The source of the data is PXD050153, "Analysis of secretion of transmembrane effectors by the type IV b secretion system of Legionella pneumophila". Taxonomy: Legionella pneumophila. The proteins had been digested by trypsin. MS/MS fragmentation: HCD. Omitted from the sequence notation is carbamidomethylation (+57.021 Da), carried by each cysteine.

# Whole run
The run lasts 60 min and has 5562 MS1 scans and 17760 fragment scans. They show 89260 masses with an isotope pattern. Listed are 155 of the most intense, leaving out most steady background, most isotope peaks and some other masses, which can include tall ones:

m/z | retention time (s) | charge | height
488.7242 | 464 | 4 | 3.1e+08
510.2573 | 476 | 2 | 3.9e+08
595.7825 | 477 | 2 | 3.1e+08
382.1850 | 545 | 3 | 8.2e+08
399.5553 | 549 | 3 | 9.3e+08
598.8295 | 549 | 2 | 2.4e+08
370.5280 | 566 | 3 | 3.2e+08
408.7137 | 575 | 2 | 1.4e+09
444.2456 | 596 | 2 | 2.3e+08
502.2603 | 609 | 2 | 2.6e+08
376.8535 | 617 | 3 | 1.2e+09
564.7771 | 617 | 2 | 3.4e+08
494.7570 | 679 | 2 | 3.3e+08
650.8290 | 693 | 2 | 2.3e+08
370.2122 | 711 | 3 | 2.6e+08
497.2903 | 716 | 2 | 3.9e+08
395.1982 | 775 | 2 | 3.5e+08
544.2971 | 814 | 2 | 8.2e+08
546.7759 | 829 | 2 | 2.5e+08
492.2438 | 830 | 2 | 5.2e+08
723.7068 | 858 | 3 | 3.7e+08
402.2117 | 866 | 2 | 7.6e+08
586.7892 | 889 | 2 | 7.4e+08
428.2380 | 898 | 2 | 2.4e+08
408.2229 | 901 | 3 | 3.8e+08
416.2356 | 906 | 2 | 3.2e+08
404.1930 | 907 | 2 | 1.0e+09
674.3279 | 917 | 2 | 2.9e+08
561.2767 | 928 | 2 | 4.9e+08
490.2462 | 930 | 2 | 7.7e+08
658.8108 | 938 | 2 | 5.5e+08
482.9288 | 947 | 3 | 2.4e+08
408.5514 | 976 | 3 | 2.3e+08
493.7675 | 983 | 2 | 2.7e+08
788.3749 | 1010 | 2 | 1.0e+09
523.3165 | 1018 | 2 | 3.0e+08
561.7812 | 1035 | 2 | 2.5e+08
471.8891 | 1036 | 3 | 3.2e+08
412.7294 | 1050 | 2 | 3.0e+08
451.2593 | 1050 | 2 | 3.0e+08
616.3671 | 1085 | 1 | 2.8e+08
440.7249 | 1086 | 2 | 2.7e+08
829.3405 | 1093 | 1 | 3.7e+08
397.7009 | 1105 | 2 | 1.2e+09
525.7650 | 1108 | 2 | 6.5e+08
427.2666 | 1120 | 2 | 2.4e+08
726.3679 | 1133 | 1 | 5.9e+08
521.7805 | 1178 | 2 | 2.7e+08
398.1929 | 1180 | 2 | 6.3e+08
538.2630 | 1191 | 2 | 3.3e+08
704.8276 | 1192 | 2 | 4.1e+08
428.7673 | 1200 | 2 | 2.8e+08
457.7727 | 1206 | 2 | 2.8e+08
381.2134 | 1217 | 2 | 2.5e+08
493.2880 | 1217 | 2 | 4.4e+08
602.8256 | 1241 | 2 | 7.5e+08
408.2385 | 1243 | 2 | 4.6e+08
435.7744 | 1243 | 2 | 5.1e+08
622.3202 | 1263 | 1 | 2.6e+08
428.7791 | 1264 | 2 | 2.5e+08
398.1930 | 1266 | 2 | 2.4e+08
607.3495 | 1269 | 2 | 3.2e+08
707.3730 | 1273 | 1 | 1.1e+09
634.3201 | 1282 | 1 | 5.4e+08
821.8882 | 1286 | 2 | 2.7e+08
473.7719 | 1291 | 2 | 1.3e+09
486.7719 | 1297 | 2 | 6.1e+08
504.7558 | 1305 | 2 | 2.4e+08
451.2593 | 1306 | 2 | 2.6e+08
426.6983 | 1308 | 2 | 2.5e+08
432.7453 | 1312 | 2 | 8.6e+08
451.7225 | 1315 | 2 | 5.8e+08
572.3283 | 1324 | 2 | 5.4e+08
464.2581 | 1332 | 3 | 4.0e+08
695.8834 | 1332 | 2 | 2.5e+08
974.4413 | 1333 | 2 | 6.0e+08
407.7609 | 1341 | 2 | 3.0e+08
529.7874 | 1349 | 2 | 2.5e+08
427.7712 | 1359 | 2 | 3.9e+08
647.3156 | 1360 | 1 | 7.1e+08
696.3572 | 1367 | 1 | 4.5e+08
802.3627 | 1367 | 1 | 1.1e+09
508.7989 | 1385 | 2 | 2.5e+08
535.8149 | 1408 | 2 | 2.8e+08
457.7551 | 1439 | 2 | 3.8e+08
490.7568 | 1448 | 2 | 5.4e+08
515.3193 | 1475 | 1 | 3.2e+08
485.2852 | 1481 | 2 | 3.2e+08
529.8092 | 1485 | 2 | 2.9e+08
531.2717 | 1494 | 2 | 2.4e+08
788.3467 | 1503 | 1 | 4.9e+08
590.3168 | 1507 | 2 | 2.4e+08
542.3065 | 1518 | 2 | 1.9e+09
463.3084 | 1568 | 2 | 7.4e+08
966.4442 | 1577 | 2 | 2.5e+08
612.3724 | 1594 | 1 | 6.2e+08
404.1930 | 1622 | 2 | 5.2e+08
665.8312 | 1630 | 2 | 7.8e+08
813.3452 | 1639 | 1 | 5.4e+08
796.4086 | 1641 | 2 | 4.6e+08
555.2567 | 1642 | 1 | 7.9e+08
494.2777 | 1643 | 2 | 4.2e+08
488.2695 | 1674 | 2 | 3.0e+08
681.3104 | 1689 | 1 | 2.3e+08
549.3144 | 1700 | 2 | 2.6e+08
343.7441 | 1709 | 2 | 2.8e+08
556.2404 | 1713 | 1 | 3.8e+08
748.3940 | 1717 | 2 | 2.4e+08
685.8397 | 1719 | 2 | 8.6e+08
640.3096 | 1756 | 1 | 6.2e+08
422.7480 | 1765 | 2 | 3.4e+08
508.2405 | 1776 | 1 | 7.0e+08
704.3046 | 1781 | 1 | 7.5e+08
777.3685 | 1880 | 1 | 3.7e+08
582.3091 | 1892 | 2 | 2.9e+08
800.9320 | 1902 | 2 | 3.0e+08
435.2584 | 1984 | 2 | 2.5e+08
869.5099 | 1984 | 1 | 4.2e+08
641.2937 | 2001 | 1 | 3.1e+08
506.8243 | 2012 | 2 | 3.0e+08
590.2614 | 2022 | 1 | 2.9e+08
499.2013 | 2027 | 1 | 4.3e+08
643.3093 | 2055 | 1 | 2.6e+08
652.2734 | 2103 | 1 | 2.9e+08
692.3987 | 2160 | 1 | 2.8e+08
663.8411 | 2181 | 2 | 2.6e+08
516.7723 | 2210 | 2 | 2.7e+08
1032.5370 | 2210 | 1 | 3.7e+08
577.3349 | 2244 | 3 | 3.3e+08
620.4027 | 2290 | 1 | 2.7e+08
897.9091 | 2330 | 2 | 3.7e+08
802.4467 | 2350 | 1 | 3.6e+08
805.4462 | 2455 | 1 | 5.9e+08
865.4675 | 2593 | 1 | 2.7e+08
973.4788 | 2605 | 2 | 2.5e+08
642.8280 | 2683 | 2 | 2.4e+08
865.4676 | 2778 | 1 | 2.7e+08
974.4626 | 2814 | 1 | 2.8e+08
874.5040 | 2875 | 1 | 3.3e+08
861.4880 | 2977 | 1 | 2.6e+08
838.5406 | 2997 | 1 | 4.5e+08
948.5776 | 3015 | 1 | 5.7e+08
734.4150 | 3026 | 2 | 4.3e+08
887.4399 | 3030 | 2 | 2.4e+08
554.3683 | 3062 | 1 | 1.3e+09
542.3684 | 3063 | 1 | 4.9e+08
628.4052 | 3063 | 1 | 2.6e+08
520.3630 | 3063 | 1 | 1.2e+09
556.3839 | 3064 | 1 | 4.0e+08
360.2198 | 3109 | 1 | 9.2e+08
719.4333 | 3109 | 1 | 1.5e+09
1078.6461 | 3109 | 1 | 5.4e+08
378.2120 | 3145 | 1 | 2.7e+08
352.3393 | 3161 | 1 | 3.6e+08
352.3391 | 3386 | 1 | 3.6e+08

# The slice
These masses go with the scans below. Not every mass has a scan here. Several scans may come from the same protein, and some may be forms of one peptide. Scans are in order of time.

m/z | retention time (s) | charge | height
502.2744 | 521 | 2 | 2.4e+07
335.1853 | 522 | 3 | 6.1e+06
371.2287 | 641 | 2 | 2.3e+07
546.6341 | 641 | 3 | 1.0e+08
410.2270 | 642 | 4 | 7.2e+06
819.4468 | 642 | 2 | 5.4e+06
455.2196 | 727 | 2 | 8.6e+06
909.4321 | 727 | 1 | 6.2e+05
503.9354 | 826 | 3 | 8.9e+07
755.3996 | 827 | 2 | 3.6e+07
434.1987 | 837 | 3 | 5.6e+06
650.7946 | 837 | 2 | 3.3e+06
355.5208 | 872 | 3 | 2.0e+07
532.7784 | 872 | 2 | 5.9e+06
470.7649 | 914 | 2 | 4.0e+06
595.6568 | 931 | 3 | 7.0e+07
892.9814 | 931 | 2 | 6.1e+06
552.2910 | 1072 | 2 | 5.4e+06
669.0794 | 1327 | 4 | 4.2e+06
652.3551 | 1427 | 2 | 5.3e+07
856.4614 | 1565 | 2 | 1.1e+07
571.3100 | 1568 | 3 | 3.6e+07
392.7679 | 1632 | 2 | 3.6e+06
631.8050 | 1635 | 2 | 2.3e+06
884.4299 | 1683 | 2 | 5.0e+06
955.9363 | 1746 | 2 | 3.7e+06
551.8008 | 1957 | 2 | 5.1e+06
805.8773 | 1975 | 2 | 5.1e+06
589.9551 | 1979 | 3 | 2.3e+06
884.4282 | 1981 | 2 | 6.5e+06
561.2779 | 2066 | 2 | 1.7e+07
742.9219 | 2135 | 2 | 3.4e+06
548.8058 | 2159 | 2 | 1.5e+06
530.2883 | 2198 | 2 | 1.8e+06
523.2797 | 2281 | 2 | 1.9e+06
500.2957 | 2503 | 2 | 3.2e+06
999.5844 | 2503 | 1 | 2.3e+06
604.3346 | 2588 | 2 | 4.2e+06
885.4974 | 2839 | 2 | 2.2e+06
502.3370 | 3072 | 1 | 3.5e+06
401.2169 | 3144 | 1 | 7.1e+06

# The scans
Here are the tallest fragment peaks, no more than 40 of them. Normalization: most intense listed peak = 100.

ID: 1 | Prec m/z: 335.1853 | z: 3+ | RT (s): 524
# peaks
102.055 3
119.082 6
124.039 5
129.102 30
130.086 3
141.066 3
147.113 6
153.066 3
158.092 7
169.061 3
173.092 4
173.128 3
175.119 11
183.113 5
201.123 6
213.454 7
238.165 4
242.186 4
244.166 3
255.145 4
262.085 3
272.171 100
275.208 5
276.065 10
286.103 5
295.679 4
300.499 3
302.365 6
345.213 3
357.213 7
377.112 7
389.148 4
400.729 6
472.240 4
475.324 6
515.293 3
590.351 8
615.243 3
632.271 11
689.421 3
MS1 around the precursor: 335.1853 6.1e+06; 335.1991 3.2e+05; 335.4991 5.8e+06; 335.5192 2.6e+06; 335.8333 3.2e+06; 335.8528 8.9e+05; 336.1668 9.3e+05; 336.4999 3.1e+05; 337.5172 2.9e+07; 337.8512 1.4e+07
Peptide: NAEVDSIKK, confident, 99%
What each peak is:
ion	m/z
y1	147.113
y2	275.208
y4	475.324
y4 2+	238.165
y5	590.351
y5 2+	295.679
y6	689.421
y6 2+	345.213
y1-H2O	129.102
y1-NH3	130.086
y7-H2O 2+	400.729
b2-NH3	169.061
a2	158.092
imm E	102.055

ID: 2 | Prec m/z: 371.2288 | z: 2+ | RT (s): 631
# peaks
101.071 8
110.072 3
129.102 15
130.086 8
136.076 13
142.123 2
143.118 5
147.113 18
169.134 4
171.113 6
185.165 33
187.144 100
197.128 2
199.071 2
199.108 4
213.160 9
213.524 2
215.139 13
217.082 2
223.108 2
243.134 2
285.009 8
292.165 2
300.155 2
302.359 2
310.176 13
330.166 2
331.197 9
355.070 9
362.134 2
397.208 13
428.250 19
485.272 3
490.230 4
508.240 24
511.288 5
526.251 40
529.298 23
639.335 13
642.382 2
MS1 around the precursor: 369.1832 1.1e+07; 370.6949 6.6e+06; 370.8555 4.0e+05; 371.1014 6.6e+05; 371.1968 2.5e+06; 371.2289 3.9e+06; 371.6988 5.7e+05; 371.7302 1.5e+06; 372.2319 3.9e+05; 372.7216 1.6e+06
Peptide: VITPPSK, confident, 98%
What each peak is:
ion	m/z
y1	147.113
y3	331.197
y4	428.250
y5	529.298
y6	642.382
b2	213.160
y1-H2O	129.102
y1-NH3	130.086
y5-H2O	511.288
a2	185.165

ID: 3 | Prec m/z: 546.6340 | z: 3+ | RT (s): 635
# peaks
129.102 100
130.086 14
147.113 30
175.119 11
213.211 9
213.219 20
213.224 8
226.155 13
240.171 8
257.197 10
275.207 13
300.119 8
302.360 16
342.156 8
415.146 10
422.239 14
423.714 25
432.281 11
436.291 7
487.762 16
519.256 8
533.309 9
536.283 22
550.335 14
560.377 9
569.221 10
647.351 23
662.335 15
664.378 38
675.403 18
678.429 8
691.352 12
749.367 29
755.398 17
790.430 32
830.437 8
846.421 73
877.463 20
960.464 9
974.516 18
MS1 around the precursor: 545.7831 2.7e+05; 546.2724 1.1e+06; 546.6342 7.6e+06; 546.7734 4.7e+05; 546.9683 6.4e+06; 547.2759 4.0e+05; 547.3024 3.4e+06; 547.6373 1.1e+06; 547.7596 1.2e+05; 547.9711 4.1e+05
Peptide: KKPPINNPSDDATIK, confident, 99%
What each peak is:
ion	m/z
y1	147.113
y4	432.281
y6	662.335
y7	749.367
y8	846.421
y8 2+	423.714
y9	960.464
y13 2+	691.352
y14 2+	755.398
b2	257.197
b2 2+	129.102
b4 2+	226.155
b6	678.429
y1-NH3	130.086
b2-NH3	240.171
PSD internal	300.119
PSDD internal	415.146
PPIN internal	422.239
KPPI internal	436.291
PPINN internal	536.283

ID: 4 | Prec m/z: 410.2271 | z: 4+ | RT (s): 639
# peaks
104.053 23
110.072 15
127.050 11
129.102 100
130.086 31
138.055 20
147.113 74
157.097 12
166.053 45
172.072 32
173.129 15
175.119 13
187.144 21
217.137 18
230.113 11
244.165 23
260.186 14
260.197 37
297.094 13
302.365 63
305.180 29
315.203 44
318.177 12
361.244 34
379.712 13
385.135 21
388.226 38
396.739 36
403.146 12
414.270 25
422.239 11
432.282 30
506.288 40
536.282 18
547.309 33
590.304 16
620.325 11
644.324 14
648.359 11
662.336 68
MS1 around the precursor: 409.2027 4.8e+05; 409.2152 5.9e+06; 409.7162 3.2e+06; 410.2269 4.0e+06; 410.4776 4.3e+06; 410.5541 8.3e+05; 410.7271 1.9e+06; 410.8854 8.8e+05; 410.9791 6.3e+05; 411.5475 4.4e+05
Same neutral mass as scan 3, in a different charge state and at about the same time. The peaks in common include scan 3's b2 2+, y1, y4 and y6.
Peptide: KKPPINNPSDDATIK, confident, 99%
What each peak is:
ion	m/z
y1	147.113
y2	260.197
y3	361.244
y4	432.282
y5	547.309
y6	662.336
b2 2+	129.102
b7 2+	396.739
y1-NH3	130.086
y4-H2O	414.270
y6-H2O	644.324
b7-NH3 2+	388.226
DDAT internal	403.146
PPIN internal	422.239
PPINN internal	536.282

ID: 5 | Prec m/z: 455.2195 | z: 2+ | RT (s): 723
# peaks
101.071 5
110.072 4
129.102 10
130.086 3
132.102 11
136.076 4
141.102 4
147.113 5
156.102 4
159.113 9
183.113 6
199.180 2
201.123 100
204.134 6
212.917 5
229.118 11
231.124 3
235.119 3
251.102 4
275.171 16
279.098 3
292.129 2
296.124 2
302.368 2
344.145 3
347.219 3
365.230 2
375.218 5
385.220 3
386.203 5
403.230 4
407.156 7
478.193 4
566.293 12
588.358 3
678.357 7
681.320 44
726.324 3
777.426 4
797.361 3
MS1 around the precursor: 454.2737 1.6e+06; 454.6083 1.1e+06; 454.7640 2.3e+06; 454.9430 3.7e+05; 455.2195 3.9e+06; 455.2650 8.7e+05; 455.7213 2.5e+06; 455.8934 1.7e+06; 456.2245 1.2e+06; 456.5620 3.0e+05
Peptide: DIDYQAGK, fairly confident, 95%
What each peak is:
ion	m/z
y1	147.113
y2	204.134
y3	275.171
y4	403.230
y5	566.293
y6	681.320
b2	229.118
b3	344.145
y1-H2O	129.102
y1-NH3	130.086
y4-H2O	385.220
y4-NH3	386.203
a2	201.123
DY-CO internal	251.102
DY internal	279.098
YQ internal	292.129
DYQ internal	407.156
DYQA internal	478.193
imm Q	101.071
imm Y	136.076

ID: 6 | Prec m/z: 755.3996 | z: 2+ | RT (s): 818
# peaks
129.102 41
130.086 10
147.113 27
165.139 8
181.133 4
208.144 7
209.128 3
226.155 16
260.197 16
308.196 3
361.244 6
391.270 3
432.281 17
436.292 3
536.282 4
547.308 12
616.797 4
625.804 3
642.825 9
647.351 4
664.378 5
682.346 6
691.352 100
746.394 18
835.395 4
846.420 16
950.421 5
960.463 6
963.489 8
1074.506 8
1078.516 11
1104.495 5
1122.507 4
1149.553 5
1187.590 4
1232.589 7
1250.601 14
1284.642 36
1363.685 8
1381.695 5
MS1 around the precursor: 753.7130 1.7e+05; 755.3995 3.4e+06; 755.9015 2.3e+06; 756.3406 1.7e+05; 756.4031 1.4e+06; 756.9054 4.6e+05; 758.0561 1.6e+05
Compared with scan 4, this peptide measures about 128.09 Da lighter. Shared peaks include scan 4's y1, y2, y3, y4 and y5.
Peptide: KPPINNPSDDATIK, confident, 99%
What each peak is:
ion	m/z
y1	147.113
y2	260.197
y3	361.244
y4	432.281
y5	547.308
y8	846.420
y9	960.463
y10	1074.506
y11	1187.590
y12	1284.642
y12 2+	642.825
y13	1381.695
y13 2+	691.352
b2	226.155
b4	436.292
b6	664.378
b9	963.489
b10	1078.516
b11	1149.553
b12	1250.601
b12 2+	625.804
b13	1363.685
b13 2+	682.346
y1-H2O	129.102
y1-NH3	130.086
b2-H2O	208.144
b2-NH3	209.128
b6-NH3	647.351
b12-H2O	1232.589
b12-H2O 2+	616.797
prec-H2O 2+	746.394
PPI internal	308.196
PPINN internal	536.282

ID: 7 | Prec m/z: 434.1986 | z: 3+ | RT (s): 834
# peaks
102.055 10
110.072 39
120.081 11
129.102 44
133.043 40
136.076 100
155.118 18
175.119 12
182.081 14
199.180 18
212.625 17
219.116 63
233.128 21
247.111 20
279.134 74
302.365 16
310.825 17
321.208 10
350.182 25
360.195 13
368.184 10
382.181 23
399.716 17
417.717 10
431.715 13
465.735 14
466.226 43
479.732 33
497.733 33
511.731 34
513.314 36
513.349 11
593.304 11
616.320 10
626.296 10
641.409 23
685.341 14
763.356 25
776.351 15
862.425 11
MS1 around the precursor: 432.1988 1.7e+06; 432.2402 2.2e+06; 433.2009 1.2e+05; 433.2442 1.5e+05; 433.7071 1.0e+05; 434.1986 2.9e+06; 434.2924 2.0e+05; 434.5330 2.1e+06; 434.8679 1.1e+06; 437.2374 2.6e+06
Peptide: M(ox)VIEHHVCPY, confident, 99%
What each peak is:
ion	m/z
y1	182.081
y2	279.134
b2	247.111
b3	360.195
b5	626.296
b6	763.356
b6 2+	382.181
b7	862.425
b7 2+	431.715
b8 2+	511.731
a2	219.116
imm E	102.055
imm H	110.072
imm C(cam)	133.043
imm Y	136.076

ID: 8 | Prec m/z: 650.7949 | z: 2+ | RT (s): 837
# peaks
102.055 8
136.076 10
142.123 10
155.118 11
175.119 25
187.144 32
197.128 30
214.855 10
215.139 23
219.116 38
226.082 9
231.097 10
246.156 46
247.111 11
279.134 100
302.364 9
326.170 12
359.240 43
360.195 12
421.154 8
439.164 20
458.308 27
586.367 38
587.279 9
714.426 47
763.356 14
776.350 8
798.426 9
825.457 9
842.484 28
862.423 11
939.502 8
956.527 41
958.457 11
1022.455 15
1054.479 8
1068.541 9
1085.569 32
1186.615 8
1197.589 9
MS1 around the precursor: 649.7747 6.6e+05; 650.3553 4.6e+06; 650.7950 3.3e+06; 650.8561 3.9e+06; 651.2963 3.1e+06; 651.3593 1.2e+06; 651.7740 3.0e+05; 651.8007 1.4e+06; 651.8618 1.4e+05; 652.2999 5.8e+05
The same neutral mass as scan 7, at another charge and at about the same time. The peaks in common include that scan's b2, b3, b6, b7 and y2.
Peptide: M(ox)VIEHHVCPY, confident, 99%
What each peak is:
ion	m/z
y2	279.134
y3	439.164
y8	1054.479
b2	247.111
b3	360.195
b6	763.356
b7	862.423
b8	1022.455
y3-H2O	421.154
b7-CH4SO	798.426
b8-CH4SO	958.457
a2	219.116
imm E	102.055
imm Y	136.076

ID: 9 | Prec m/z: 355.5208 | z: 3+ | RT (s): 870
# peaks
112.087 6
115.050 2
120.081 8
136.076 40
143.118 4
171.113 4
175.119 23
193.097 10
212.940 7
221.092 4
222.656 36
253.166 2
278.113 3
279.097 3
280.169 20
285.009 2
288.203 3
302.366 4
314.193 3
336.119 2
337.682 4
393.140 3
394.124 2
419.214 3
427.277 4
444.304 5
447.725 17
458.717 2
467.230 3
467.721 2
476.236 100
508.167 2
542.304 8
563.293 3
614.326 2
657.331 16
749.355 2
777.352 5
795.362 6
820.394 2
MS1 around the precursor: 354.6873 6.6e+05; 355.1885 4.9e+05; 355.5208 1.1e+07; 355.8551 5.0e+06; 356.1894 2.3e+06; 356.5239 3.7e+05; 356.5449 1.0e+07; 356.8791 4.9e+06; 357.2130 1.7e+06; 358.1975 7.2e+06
Peptide: IGGYDDLRR, confident, 99%
What each peak is:
ion	m/z
y1	175.119
y3	444.304
y3 2+	222.656
y4 2+	280.169
y5 2+	337.682
y6 2+	419.214
y7 2+	447.725
y8 2+	476.236
b2	171.113
y2-NH3	314.193
y3-NH3	427.277
y4-NH3	542.304
y5-NH3	657.331
y6-NH3	820.394
y8-H2O 2+	467.230
y8-NH3 2+	467.721
a2	143.118
GG internal	115.050
GY-CO internal	193.097
GY internal	221.092
GGY internal	278.113
YD internal	279.097
GYD internal	336.119
GGYD internal	393.140
YDD internal	394.124
imm R-NH3	112.087
imm Y	136.076

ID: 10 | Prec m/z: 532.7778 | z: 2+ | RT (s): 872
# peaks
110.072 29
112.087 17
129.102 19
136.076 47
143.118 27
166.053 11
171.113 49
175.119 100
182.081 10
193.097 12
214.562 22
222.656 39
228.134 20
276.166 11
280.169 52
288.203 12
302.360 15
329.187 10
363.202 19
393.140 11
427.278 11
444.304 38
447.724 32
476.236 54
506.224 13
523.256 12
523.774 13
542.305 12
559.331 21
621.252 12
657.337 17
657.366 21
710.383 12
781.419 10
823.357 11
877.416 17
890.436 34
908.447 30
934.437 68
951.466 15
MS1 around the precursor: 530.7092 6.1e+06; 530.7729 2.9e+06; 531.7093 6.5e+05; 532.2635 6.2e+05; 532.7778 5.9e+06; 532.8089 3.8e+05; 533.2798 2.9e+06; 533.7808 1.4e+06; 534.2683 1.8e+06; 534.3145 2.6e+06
Same neutral mass as scan 9, in a different charge state and at about the same time. The peaks in common include that scan's b2, y1, y3, y4 2+, y7 2+ and y8 2+.
Peptide: IGGYDDLRR, confident, 99%
What each peak is:
ion	m/z
y1	175.119
y3	444.304
y4	559.331
y4 2+	280.169
y7 2+	447.724
y8	951.466
y8 2+	476.236
b2	171.113
b3	228.134
b5	506.224
b6	621.252
b8	890.436
y3-NH3	427.278
y4-NH3	542.305
y5-NH3	657.337
y7-NH3	877.416
y8-NH3	934.437
a2	143.118
prec-H2O 2+	523.774
GGYD internal	393.140
imm R-NH3	112.087
imm Y	136.076

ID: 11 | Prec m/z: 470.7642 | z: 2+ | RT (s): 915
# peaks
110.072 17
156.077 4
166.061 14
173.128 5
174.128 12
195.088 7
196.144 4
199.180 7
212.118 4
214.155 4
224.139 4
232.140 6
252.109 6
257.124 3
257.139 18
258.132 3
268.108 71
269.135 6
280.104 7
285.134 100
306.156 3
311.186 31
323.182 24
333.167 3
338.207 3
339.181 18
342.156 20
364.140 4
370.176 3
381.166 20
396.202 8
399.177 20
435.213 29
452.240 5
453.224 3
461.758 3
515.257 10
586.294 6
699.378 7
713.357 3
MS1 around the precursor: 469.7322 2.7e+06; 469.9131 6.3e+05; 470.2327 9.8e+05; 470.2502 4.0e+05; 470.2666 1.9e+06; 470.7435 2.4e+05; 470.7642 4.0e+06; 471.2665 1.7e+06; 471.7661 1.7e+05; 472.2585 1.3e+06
Peptide: QLIAPADGR, confident, 98%
What each peak is:
ion	m/z
y2	232.140
y5	515.257
y5 2+	258.132
y6	586.294
y7	699.378
y6-NH3 2+	285.134
b2-H2O	224.139
b3-NH3	338.207
a2	214.155
prec-H2O 2+	461.758

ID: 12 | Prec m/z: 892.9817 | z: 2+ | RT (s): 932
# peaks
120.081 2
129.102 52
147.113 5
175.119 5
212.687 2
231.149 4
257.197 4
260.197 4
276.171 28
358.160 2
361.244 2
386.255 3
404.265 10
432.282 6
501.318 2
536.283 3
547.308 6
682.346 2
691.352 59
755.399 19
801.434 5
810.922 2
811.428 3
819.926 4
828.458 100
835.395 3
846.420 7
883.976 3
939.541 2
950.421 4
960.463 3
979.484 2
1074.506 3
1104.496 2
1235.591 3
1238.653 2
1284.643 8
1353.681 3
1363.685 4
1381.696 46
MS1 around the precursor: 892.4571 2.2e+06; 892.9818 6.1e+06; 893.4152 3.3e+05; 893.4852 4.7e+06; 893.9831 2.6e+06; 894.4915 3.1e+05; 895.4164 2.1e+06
Against scan 3, this peptide measures about 147.07 Da heavier. The peaks in common include scan 3's y1, y4, y8, y9, y13 2+ and y14 2+. Shifted by that mass: scan 3's b2 to 404.265 (b3 here).
Peptide: FKKPPINNPSDDATIK, confident, 99%
What each peak is:
ion	m/z
y1	147.113
y2	260.197
y3	361.244
y4	432.282
y5	547.308
y8	846.420
y9	960.463
y10	1074.506
y12	1284.643
y13	1381.696
y13 2+	691.352
y14 2+	755.399
b2	276.171
b3	404.265
b4	501.318
b8	939.541
b11	1238.653
b12	1353.681
b15 2+	819.926
y1-H2O	129.102
y13-H2O	1363.685
y13-H2O 2+	682.346
b3-H2O	386.255
b15-H2O 2+	810.922
prec-H2O 2+	883.976
KK internal	257.197
PPINN internal	536.283
imm F	120.081
b15-H2O 2+ M+1	811.428

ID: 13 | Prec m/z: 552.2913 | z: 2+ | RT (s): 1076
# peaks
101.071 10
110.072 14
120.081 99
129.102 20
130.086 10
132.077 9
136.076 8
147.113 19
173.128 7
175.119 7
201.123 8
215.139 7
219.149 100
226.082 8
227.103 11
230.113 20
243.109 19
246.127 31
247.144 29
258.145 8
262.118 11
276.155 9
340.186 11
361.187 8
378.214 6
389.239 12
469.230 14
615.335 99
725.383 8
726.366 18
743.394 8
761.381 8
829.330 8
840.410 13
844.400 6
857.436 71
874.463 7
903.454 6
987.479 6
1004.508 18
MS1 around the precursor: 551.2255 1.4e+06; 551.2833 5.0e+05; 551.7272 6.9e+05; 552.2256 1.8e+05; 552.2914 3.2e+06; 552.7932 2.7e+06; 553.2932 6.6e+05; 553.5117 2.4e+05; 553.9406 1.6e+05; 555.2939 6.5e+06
Peptide: VFNQPEIQ(deam)K, confident, 99%
What each peak is:
ion	m/z
y1	147.113
y2	276.155
y3	389.239
y5	615.335
y6	743.394
y7	857.436
y8	1004.508
b2	247.144
b3	361.187
y1-H2O	129.102
y1-NH3	130.086
y2-H2O	258.145
y6-H2O	725.383
y6-NH3	726.366
y7-NH3	840.410
y8-NH3	987.479
a2	219.149
PE internal	227.103
NQ internal	243.109
FN internal	262.118
PEI internal	340.186
PEIQ(deam) internal	469.230
imm Q	101.071
imm F	120.081

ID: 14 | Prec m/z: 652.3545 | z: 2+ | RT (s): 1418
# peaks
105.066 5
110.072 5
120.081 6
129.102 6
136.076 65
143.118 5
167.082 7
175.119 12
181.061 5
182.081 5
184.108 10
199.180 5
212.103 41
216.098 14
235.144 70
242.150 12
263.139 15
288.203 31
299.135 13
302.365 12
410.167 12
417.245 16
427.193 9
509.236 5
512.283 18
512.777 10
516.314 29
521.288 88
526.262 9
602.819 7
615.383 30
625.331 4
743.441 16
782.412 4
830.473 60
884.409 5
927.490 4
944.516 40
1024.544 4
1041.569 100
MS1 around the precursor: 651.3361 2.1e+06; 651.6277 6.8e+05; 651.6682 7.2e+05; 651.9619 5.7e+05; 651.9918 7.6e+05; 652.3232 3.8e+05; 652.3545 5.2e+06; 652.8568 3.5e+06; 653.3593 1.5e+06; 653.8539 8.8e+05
Peptide: VYPNSQVVELR, confident, 99%
What each peak is:
ion	m/z
y1	175.119
y2	288.203
y3	417.245
y4	516.314
y5	615.383
y6	743.441
y7	830.473
y8	944.516
y9	1041.569
y9 2+	521.288
y10 2+	602.819
b2	263.139
y8-NH3	927.490
y9-NH3	1024.544
y9-H2O 2+	512.283
y9-NH3 2+	512.777
a2	235.144
PN-CO internal	184.108
PN internal	212.103
SQ internal	216.098
PNS internal	299.135
PNSQ internal	427.193
PNSQV internal	526.262
PNSQVV internal	625.331
imm Y	136.076

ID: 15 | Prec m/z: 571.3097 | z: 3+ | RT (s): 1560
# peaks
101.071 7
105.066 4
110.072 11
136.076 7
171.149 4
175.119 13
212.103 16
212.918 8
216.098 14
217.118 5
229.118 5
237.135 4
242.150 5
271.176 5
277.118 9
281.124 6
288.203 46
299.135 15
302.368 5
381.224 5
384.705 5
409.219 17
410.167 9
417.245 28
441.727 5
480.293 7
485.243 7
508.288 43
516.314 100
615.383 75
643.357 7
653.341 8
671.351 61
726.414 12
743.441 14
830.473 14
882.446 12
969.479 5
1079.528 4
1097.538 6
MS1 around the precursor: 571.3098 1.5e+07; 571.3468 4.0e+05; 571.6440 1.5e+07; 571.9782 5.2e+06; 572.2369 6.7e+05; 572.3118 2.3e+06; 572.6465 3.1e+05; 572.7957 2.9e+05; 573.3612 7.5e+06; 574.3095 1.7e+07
Relative to scan 14, this peptide measures about 408.21 Da heavier. The peaks in common include scan 14's y1, y2, y3, y4, y5, y6 and y7. Shifted by that mass: scan 14's b2 to 671.351 (b6 here).
Peptide: ASIHVYPNSQVVELR, confident, 99%
What each peak is:
ion	m/z
y1	175.119
y2	288.203
y3	417.245
y4	516.314
y5	615.383
y6	743.441
y7	830.473
b4	409.219
b5	508.288
b6	671.351
b7 2+	384.705
b8	882.446
b8 2+	441.727
b9	969.479
b9 2+	485.243
b10	1097.538
y2-NH3	271.176
y6-NH3	726.414
b6-H2O	653.341
b10-H2O	1079.528
a4	381.224
a5	480.293
a6	643.357
PN internal	212.103
SQ internal	216.098
VE internal	229.118
HV internal	237.135
PNS-H2O internal	281.124
PNS internal	299.135
imm Q	101.071
imm H	110.072
imm Y	136.076

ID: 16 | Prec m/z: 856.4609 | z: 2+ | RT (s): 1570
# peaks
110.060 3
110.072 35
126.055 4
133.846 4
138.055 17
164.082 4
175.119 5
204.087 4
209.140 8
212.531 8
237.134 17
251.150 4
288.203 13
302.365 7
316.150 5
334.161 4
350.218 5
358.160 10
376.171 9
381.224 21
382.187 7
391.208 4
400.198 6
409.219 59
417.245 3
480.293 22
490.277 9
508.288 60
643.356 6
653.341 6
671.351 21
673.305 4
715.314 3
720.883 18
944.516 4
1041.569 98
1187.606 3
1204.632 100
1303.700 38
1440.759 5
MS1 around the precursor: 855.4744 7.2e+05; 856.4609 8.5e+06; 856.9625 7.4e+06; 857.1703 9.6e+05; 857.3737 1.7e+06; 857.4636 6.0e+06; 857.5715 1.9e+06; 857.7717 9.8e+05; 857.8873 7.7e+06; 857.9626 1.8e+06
Same neutral mass as scan 15, at another charge and at about the same time. Recurring here: that scan's b4, b5, b6, y1, y2 and y3.
Peptide: ASIHVYPNSQVVELR, confident, 99%
What each peak is:
ion	m/z
y1	175.119
y2	288.203
y3	417.245
y8	944.516
y9	1041.569
y10	1204.632
y11	1303.700
y12	1440.759
y12 2+	720.883
b4	409.219
b5	508.288
b6	671.351
y10-NH3	1187.606
b4-H2O	391.208
b5-H2O	490.277
b6-H2O	653.341
a4	381.224
a5	480.293
a6	643.356
HV-CO internal	209.140
HV internal	237.134
IH internal	251.150
IHV internal	350.218
HVY internal	400.198
imm H	110.072

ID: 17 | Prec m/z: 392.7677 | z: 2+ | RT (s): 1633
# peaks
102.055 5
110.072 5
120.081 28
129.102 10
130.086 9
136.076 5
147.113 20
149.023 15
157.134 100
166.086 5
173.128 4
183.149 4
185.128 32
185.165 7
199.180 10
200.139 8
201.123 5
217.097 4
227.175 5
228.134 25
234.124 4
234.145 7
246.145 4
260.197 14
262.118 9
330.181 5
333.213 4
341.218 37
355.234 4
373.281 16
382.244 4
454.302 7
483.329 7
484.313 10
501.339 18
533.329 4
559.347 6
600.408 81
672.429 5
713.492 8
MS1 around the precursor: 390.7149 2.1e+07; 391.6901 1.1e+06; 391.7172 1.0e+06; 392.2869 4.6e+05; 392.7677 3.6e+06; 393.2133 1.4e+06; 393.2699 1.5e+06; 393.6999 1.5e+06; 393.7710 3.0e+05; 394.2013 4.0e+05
Peptide: ALVQLIK, confident, 99%
What each peak is:
ion	m/z
y1	147.113
y2	260.197
y3	373.281
y4	501.339
y5	600.408
y6	713.492
b2	185.128
y1-H2O	129.102
y1-NH3	130.086
y4-H2O	483.329
y4-NH3	484.313
a2	157.134
LI-CO internal	199.180
VQ-CO internal	200.139
LI internal	227.175
VQ internal	228.134
LVQ internal	341.218
QLI internal	355.234
LVQL internal	454.302

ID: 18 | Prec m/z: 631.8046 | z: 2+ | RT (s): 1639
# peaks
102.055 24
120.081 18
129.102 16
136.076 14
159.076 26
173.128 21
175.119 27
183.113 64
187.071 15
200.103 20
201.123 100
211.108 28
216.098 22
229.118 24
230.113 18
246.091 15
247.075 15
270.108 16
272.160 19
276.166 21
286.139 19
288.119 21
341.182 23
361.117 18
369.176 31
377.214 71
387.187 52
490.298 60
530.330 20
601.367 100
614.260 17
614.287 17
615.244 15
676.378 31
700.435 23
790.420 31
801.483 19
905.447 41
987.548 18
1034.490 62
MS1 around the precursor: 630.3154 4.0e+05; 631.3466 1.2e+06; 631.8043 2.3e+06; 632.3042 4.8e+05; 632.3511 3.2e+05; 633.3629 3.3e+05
Peptide: EVEDNWLTTR, confident, 99%
What each peak is:
ion	m/z
y1	175.119
y2	276.166
y3	377.214
y4	490.298
y5	676.378
y6	790.420
y7	905.447
y8	1034.490
b2	229.118
b2-H2O	211.108
a1	102.055
a2	201.123

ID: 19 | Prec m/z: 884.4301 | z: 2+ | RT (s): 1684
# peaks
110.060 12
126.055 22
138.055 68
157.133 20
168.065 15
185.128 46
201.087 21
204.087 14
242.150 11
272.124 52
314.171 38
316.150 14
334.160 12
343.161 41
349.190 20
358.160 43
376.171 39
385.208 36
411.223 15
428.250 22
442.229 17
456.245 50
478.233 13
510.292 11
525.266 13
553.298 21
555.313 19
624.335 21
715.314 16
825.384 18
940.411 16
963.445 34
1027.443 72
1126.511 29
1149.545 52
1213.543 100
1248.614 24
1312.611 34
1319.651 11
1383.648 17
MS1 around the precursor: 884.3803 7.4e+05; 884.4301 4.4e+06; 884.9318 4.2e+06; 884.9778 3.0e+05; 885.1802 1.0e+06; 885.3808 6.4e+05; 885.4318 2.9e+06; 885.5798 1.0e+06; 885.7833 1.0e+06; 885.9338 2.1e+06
Peptide: LAEAAVSVSDSM(ox)LEMAK, confident, 99%
What each peak is:
ion	m/z
y3	349.190
y4	478.233
y7	825.384
y8	940.411
y9	1027.443
y10	1126.511
y11	1213.543
y12	1312.611
y13	1383.648
b2	185.128
b3	314.171
b4	385.208
b5	456.245
b6	555.313
y9-CH4SO	963.445
y11-CH4SO	1149.545
y12-CH4SO	1248.614
y13-CH4SO	1319.651
b7-H2O	624.335
a2	157.133
a5	428.250
AE internal	201.087
AAV internal	242.150
AEA internal	272.124
AEAA internal	343.161

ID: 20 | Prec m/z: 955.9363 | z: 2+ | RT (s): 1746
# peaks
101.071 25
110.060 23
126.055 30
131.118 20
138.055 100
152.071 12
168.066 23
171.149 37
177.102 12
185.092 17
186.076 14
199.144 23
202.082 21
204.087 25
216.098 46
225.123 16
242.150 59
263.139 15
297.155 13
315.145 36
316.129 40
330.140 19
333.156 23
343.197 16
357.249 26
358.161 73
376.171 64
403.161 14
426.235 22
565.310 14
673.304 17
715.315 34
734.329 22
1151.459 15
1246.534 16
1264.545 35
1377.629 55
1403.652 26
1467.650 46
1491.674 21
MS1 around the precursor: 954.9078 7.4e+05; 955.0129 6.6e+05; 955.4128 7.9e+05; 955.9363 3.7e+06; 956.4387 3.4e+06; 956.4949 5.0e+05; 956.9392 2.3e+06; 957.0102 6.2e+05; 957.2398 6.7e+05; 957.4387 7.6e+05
Peptide: no confident match

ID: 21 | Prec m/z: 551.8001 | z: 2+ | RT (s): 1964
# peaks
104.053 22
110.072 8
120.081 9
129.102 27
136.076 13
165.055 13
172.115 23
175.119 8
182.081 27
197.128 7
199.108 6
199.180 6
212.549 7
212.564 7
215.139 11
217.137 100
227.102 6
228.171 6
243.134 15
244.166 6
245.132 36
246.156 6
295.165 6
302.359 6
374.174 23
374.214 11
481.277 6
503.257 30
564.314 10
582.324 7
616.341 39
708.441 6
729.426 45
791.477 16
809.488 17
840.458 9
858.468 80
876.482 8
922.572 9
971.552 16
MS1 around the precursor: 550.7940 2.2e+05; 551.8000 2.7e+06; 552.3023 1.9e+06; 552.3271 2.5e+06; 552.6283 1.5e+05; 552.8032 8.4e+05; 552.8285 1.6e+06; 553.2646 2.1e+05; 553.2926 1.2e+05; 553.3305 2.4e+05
Peptide: MLQ(deam)LLEQAR, confident, 99%
What each peak is:
ion	m/z
y1	175.119
y2	246.156
y3	374.214
y4	503.257
y5	616.341
y6	729.426
y7	858.468
y8	971.552
b2	245.132
b3	374.174
y7-H2O	840.458
a2	217.137
LQ(deam)-CO internal	215.139
LQ(deam) internal	243.134
imm M	104.053

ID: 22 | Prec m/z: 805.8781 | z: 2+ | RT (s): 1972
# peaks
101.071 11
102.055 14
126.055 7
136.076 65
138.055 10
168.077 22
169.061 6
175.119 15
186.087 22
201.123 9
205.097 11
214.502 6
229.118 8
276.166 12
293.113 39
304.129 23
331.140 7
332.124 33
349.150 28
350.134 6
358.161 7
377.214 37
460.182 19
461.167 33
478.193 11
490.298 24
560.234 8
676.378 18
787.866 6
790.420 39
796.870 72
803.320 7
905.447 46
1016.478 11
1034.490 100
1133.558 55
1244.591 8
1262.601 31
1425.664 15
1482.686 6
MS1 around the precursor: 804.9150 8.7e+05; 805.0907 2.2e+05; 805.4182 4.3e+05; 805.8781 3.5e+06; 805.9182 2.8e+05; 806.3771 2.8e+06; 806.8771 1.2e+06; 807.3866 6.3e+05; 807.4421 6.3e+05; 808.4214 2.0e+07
Against scan 18, the neutral mass is about 348.15 Da heavier. Recurring here: scan 18's y1, y2, y3, y4, y5, y6, y7 and y8.
Peptide: QGYEVEDNWLTTR, confident, 99%
What each peak is:
ion	m/z
y1	175.119
y2	276.166
y3	377.214
y4	490.298
y5	676.378
y6	790.420
y7	905.447
y8	1034.490
y9	1133.558
y10	1262.601
y11	1425.664
y12	1482.686
b2	186.087
b3	349.150
b4	478.193
y8-H2O	1016.478
y10-H2O	1244.591
b2-H2O	168.077
b2-NH3	169.061
b3-H2O	331.140
b3-NH3	332.124
b4-H2O	460.182
b4-NH3	461.167
b5-NH3	560.234
b7-H2O	803.320
a1	101.071
prec-H2O 2+	796.870
EV-CO internal	201.123
EV internal	229.118
YE internal	293.113
GYE internal	350.134
EVE internal	358.161
imm E	102.055
imm Y	136.076

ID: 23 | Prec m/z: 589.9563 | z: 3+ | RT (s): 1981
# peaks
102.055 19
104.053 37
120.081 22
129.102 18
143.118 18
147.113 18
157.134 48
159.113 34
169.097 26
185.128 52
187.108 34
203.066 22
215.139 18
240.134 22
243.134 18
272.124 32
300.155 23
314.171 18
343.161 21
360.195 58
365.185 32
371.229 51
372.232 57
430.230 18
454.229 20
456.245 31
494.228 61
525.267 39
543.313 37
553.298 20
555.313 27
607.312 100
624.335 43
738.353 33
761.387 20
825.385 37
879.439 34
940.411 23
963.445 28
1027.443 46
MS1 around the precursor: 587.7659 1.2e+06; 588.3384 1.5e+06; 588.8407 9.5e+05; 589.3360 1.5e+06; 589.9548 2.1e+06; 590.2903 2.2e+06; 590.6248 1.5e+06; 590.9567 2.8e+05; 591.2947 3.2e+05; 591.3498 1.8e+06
The same neutral mass as scan 19, at another charge, but 5 min later. A modification may sit on another residue here, which would move the fragments between the two sites. Shared peaks include scan 19's b2, b3, b5, b6, y7, y8 and y9.
Peptide: LAEAAVSVSDSMLEM(ox)AK, confident, 99%
What each peak is:
ion	m/z
y1	147.113
y3	365.185
y4	494.228
y5	607.312
y6	738.353
y7	825.385
y8	940.411
y9	1027.443
b2	185.128
b3	314.171
b5	456.245
b6	555.313
y1-H2O	129.102
y4-CH4SO	430.230
y5-CH4SO	543.313
y7-CH4SO	761.387
y9-CH4SO	963.445
b7-H2O	624.335
a2	157.134
VS-CO internal	159.113
VS-H2O internal	169.097
VS internal	187.108
SD internal	203.066
LE-CO internal	215.139
LE internal	243.134
AEA internal	272.124
AEAA internal	343.161
imm E	102.055
imm M	104.053

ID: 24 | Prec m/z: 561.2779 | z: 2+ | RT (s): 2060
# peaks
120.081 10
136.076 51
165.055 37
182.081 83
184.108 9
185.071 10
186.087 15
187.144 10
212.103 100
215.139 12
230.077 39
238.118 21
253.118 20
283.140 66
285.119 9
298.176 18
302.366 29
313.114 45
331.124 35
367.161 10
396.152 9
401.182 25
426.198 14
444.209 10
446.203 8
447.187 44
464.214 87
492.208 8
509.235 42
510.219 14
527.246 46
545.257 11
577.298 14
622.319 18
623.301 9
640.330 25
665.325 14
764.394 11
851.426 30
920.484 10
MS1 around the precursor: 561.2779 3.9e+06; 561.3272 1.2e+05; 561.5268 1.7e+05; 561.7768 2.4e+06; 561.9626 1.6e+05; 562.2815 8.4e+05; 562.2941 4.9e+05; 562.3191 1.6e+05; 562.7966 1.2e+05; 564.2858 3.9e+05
Peptide: DNTLTIPNAY, confident, 99%
What each peak is:
ion	m/z
y1	182.081
y2	253.118
y3	367.161
y4	464.214
y5	577.298
b2	230.077
b3	331.124
b4	444.209
b5	545.257
y4-H2O	446.203
y4-NH3	447.187
b3-H2O	313.114
b4-H2O	426.198
b5-H2O	527.246
b6-H2O	640.330
b8-H2O	851.426
PN-CO internal	184.108
NA internal	186.087
TL-CO internal	187.144
PN internal	212.103
TL internal	215.139
PNA internal	283.140
imm Y	136.076

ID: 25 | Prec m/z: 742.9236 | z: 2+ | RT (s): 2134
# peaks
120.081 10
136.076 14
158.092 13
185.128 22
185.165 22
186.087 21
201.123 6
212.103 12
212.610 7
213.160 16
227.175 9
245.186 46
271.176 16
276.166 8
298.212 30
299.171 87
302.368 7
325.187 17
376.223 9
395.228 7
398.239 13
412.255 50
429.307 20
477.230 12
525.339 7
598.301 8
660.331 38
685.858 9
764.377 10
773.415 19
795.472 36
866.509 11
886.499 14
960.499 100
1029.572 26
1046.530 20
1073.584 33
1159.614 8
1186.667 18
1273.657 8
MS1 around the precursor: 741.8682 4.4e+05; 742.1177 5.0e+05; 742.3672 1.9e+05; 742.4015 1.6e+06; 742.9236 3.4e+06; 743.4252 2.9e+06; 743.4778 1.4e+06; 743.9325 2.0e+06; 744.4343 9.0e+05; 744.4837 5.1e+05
Peptide: NALLLPVSSISENK, fairly confident, 90%
What each peak is:
ion	m/z
y4	477.230
y7	764.377
y9	960.499
y10	1073.584
y11	1186.667
b2	186.087
b3	299.171
b4	412.255
b5	525.339
b4-NH3	395.228
a2	158.092
a3	271.176
AL internal	185.128
SI internal	201.123
LL internal	227.175
ALL internal	298.212

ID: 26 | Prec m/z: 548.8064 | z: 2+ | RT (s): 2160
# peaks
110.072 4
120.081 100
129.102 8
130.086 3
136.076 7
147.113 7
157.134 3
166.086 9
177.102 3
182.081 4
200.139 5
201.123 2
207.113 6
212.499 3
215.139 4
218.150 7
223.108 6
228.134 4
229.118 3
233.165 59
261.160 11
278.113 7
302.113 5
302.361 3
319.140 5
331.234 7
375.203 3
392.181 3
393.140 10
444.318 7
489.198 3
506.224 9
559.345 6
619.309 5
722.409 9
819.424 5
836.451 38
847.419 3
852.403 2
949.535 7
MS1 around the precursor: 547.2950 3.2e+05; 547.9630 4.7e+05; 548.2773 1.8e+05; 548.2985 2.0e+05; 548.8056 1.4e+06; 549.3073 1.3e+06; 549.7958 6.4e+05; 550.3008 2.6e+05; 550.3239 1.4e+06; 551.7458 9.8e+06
Peptide: FLNYDLLAK, confident, 99%
What each peak is:
ion	m/z
y1	147.113
y2	218.150
y3	331.234
y4	444.318
y5	559.345
y6	722.409
y7	836.451
y8	949.535
b2	261.160
b3	375.203
y1-H2O	129.102
y1-NH3	130.086
y2-H2O	200.139
y2-NH3	201.123
y7-NH3	819.424
a2	233.165
LN internal	228.134
DL internal	229.118
NY internal	278.113
YDL internal	392.181
NYD internal	393.140
LNYD internal	506.224
imm F	120.081
imm Y	136.076

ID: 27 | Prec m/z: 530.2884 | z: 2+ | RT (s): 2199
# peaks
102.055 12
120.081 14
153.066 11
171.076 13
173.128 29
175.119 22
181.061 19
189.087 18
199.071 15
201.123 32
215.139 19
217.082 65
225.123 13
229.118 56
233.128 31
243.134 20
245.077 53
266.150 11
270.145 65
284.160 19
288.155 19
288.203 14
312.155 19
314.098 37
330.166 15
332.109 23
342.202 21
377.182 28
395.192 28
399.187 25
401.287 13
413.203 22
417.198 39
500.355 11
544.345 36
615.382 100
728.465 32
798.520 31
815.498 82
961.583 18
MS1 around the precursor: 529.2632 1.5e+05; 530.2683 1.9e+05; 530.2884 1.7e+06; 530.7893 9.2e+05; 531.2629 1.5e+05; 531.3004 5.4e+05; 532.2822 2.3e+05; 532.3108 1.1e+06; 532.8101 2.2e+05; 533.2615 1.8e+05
Peptide: DESLAE(me)ILR, fairly confident, 90%
What each peak is:
ion	m/z
y1	175.119
y2	288.203
y3	401.287
y4	544.345
y5	615.382
y6	728.465
y7	815.498
b2	245.077
b3	332.109
b3-H2O	314.098
a2	217.082
SL-CO internal	173.128
SL internal	201.123
ESL-H2O internal	312.155
ESL internal	330.166
imm E	102.055

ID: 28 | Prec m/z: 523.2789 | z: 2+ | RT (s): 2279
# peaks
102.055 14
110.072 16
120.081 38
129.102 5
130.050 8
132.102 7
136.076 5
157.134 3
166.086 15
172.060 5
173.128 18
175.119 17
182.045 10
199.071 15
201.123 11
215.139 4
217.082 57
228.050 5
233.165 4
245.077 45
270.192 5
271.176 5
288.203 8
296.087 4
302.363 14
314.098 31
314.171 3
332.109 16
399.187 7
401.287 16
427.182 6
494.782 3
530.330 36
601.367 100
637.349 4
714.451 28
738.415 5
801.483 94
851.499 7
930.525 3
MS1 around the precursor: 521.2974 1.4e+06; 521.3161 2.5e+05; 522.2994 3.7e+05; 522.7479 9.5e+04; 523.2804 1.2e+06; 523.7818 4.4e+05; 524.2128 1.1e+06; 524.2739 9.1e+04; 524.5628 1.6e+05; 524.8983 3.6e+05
Against scan 27, this peptide measures about 14.02 Da lighter. The peaks in common include scan 27's b2, b3, y1, y2 and y3. Moved by the same mass: scan 27's y4 to 530.330, y5 to 601.367, y6 to 714.451, y7 to 801.483.
Peptide: DESLAEILR, confident, 99%
What each peak is:
ion	m/z
y1	175.119
y2	288.203
y3	401.287
y4	530.330
y5	601.367
y6	714.451
y7	801.483
y8	930.525
b2	245.077
b3	332.109
y2-H2O	270.192
y2-NH3	271.176
b3-H2O	314.098
b4-H2O	427.182
a2	217.082
SL-CO internal	173.128
SL internal	201.123
LAE internal	314.171
imm E	102.055

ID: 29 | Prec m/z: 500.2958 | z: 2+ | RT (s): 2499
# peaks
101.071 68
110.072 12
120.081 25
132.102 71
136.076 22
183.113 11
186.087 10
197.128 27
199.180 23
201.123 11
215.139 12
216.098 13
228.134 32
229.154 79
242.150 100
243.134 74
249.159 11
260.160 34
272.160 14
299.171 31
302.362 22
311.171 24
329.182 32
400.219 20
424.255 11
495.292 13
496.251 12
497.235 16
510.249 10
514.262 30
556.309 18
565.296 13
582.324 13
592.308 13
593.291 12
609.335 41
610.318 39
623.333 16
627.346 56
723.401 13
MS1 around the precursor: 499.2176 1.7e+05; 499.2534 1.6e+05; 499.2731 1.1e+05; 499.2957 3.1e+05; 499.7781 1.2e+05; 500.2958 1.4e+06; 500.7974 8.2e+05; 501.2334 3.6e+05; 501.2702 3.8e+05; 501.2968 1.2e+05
Peptide: INTLNALQL, confident, 99%
What each peak is:
ion	m/z
y1	132.102
y2	260.160
b2	228.134
b3	329.182
b5	556.309
b6	627.346
y2-H2O	242.150
y2-NH3	243.134
b3-H2O	311.171
b4-H2O	424.255
b6-H2O	609.335
b6-NH3	610.318
b7-NH3	723.401
NA internal	186.087
TL-H2O internal	197.128
TL internal	215.139
NT internal	216.098
LNA internal	299.171
TLNA internal	400.219
imm Q	101.071

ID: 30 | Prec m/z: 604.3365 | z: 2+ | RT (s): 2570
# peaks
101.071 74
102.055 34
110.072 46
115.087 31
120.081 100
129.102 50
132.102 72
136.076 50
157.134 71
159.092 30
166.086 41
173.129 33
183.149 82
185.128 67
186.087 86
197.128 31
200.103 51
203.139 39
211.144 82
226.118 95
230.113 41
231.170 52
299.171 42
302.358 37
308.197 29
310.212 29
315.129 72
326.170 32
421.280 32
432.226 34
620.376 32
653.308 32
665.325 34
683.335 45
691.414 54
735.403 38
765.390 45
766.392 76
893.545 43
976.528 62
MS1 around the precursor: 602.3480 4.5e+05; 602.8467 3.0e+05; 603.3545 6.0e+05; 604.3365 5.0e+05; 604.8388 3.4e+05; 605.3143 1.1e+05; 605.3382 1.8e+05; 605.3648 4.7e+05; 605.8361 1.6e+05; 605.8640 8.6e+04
Peptide: no reliable match

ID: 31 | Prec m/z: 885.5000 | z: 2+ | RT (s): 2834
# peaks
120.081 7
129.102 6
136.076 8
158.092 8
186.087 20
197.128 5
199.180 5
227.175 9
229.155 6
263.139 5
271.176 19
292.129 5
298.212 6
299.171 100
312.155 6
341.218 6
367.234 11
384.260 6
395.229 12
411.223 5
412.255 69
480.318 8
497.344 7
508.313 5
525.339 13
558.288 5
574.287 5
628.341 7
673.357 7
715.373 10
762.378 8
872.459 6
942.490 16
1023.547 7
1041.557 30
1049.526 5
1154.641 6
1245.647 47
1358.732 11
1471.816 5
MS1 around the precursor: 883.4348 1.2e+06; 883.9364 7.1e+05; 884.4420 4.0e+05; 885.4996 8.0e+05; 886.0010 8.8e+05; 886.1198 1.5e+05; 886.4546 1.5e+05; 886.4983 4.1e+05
Compared with scan 25, this peptide measures about 285.15 Da heavier. Recurring here: that scan's b2, b3, b4 and b5. Shifted by that mass: scan 25's y4 to 762.378 (y6 here), y7 to 1049.526 (y9 here), y9 to 1245.647 (y11 here), y10 to 1358.732 (y12 here), y11 to 1471.816 (y13 here).
Peptide: NALLLPVSSISENKVW, fairly confident, 90%
What each peak is:
ion	m/z
y6	762.378
y9	1049.526
y11	1245.647
y12	1358.732
y13	1471.816
b2	186.087
b3	299.171
b4	412.255
b5	525.339
b4-NH3	395.229
b5-NH3	508.313
a2	158.092
a3	271.176
a4	384.260
a5	497.344
PV internal	197.128
LL-CO internal	199.180
LL internal	227.175
ALL internal	298.212

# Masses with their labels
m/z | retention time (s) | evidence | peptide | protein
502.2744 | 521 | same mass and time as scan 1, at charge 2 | NAEVDSIKK | Thiol:disulfide interchange protein DsbD (A0A378K5L8)
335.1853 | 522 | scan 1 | NAEVDSIKK | Thiol:disulfide interchange protein DsbD (A0A378K5L8)
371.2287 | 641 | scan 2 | VITPPSK | dotD
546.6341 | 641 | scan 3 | KKPPINNPSDDATIK | dotD
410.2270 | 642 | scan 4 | KKPPINNPSDDATIK | dotD
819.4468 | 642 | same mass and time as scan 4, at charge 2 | KKPPINNPSDDATIK | dotD
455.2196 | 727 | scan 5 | DIDYQAGK | dotD
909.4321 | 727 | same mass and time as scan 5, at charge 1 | DIDYQAGK | dotD
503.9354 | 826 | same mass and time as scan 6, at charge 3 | KPPINNPSDDATIK | dotD
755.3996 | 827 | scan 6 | KPPINNPSDDATIK | dotD
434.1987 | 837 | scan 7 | M(ox)VIEHHVCPY | Methylamine utilization protein MauE (A0AAN5Q1D6)
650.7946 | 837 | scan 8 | M(ox)VIEHHVCPY | Methylamine utilization protein MauE (A0AAN5Q1D6)
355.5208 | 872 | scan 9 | IGGYDDLRR | Methylamine utilization protein MauE (A0AAN5Q1D6)
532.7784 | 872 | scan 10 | IGGYDDLRR | Methylamine utilization protein MauE (A0AAN5Q1D6)
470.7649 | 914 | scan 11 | QLIAPADGR | Efflux RND transporter periplasmic adaptor subunit (A0AAN5Q124)
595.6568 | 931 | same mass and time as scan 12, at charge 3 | FKKPPINNPSDDATIK | dotD
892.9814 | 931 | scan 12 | FKKPPINNPSDDATIK | dotD
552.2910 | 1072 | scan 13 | VFNQPEIQ(deam)K | Thiol:disulfide interchange protein DsbD (A0A378K5L8)
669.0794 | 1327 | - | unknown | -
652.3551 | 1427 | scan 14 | VYPNSQVVELR | dotD
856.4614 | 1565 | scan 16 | ASIHVYPNSQVVELR | dotD
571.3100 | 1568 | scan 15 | ASIHVYPNSQVVELR | dotD
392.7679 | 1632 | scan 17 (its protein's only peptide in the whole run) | ALVQLIK | Spermidine synthase (A0AAN5PHU6) (rests on one peptide)
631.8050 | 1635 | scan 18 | EVEDNWLTTR | Methylamine utilization protein MauE (A0AAN5Q1D6)
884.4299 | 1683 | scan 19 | LAEAAVSVSDSM(ox)LEMAK | dotD
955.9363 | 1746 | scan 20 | unknown | -
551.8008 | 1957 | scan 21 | MLQ(deam)LLEQAR | Thiol:disulfide interchange protein DsbD (A0A378K5L8)
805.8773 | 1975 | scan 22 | QGYEVEDNWLTTR | Methylamine utilization protein MauE (A0AAN5Q1D6)
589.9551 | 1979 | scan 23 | LAEAAVSVSDSMLEM(ox)AK | dotD
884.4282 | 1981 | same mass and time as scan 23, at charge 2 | LAEAAVSVSDSMLEM(ox)AK | dotD
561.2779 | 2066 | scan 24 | DNTLTIPNAY | dotD
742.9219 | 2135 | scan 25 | NALLLPVSSISENK | Efflux RND transporter periplasmic adaptor subunit (A0AAN5Q124)
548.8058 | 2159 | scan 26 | FLNYDLLAK | Methylamine utilization protein MauE (A0AAN5Q1D6)
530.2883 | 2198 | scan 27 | DESLAE(me)ILR | dotD
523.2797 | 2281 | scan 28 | DESLAEILR | dotD
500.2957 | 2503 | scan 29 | INTLNALQL | Thiol:disulfide interchange protein DsbD (A0A378K5L8)
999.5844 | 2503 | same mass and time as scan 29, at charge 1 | INTLNALQL | Thiol:disulfide interchange protein DsbD (A0A378K5L8)
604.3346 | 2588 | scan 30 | unknown | -
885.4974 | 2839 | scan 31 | NALLLPVSSISENKVW | Efflux RND transporter periplasmic adaptor subunit (A0AAN5Q124)
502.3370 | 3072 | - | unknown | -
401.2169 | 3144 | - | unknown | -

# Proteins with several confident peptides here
- Scans 1, 13, 21 and 29: 4 peptides of Thiol:disulfide interchange protein DsbD (dsbD_2, A0A378K5L8). These scans cover residues 333-341, 372-380, 396-404 and 438-446 of its 449 residues.
- Scans 2, 3, 4, 5, 6, 12, 14, 15, 16, 19, 23, 24, 27 and 28: 10 peptides of DotD (dotD, O52183). These scans cover residues 25-57, 61-77, 125-141 and 143-157 of its 163 residues.
- Scans 7, 8, 9, 10, 18, 22 and 26: 5 peptides of Methylamine utilization protein MauE (JBK99_11255, A0AAN5Q1D6). These scans cover residues 14-23, 34-46, 71-79 and 150-158 of its 247 residues.
- Scans 11, 25 and 31: 3 peptides of Efflux RND transporter periplasmic adaptor subunit (JBK99_10345, A0AAN5Q124). These scans cover residues 151-159 and 265-280 of its 338 residues.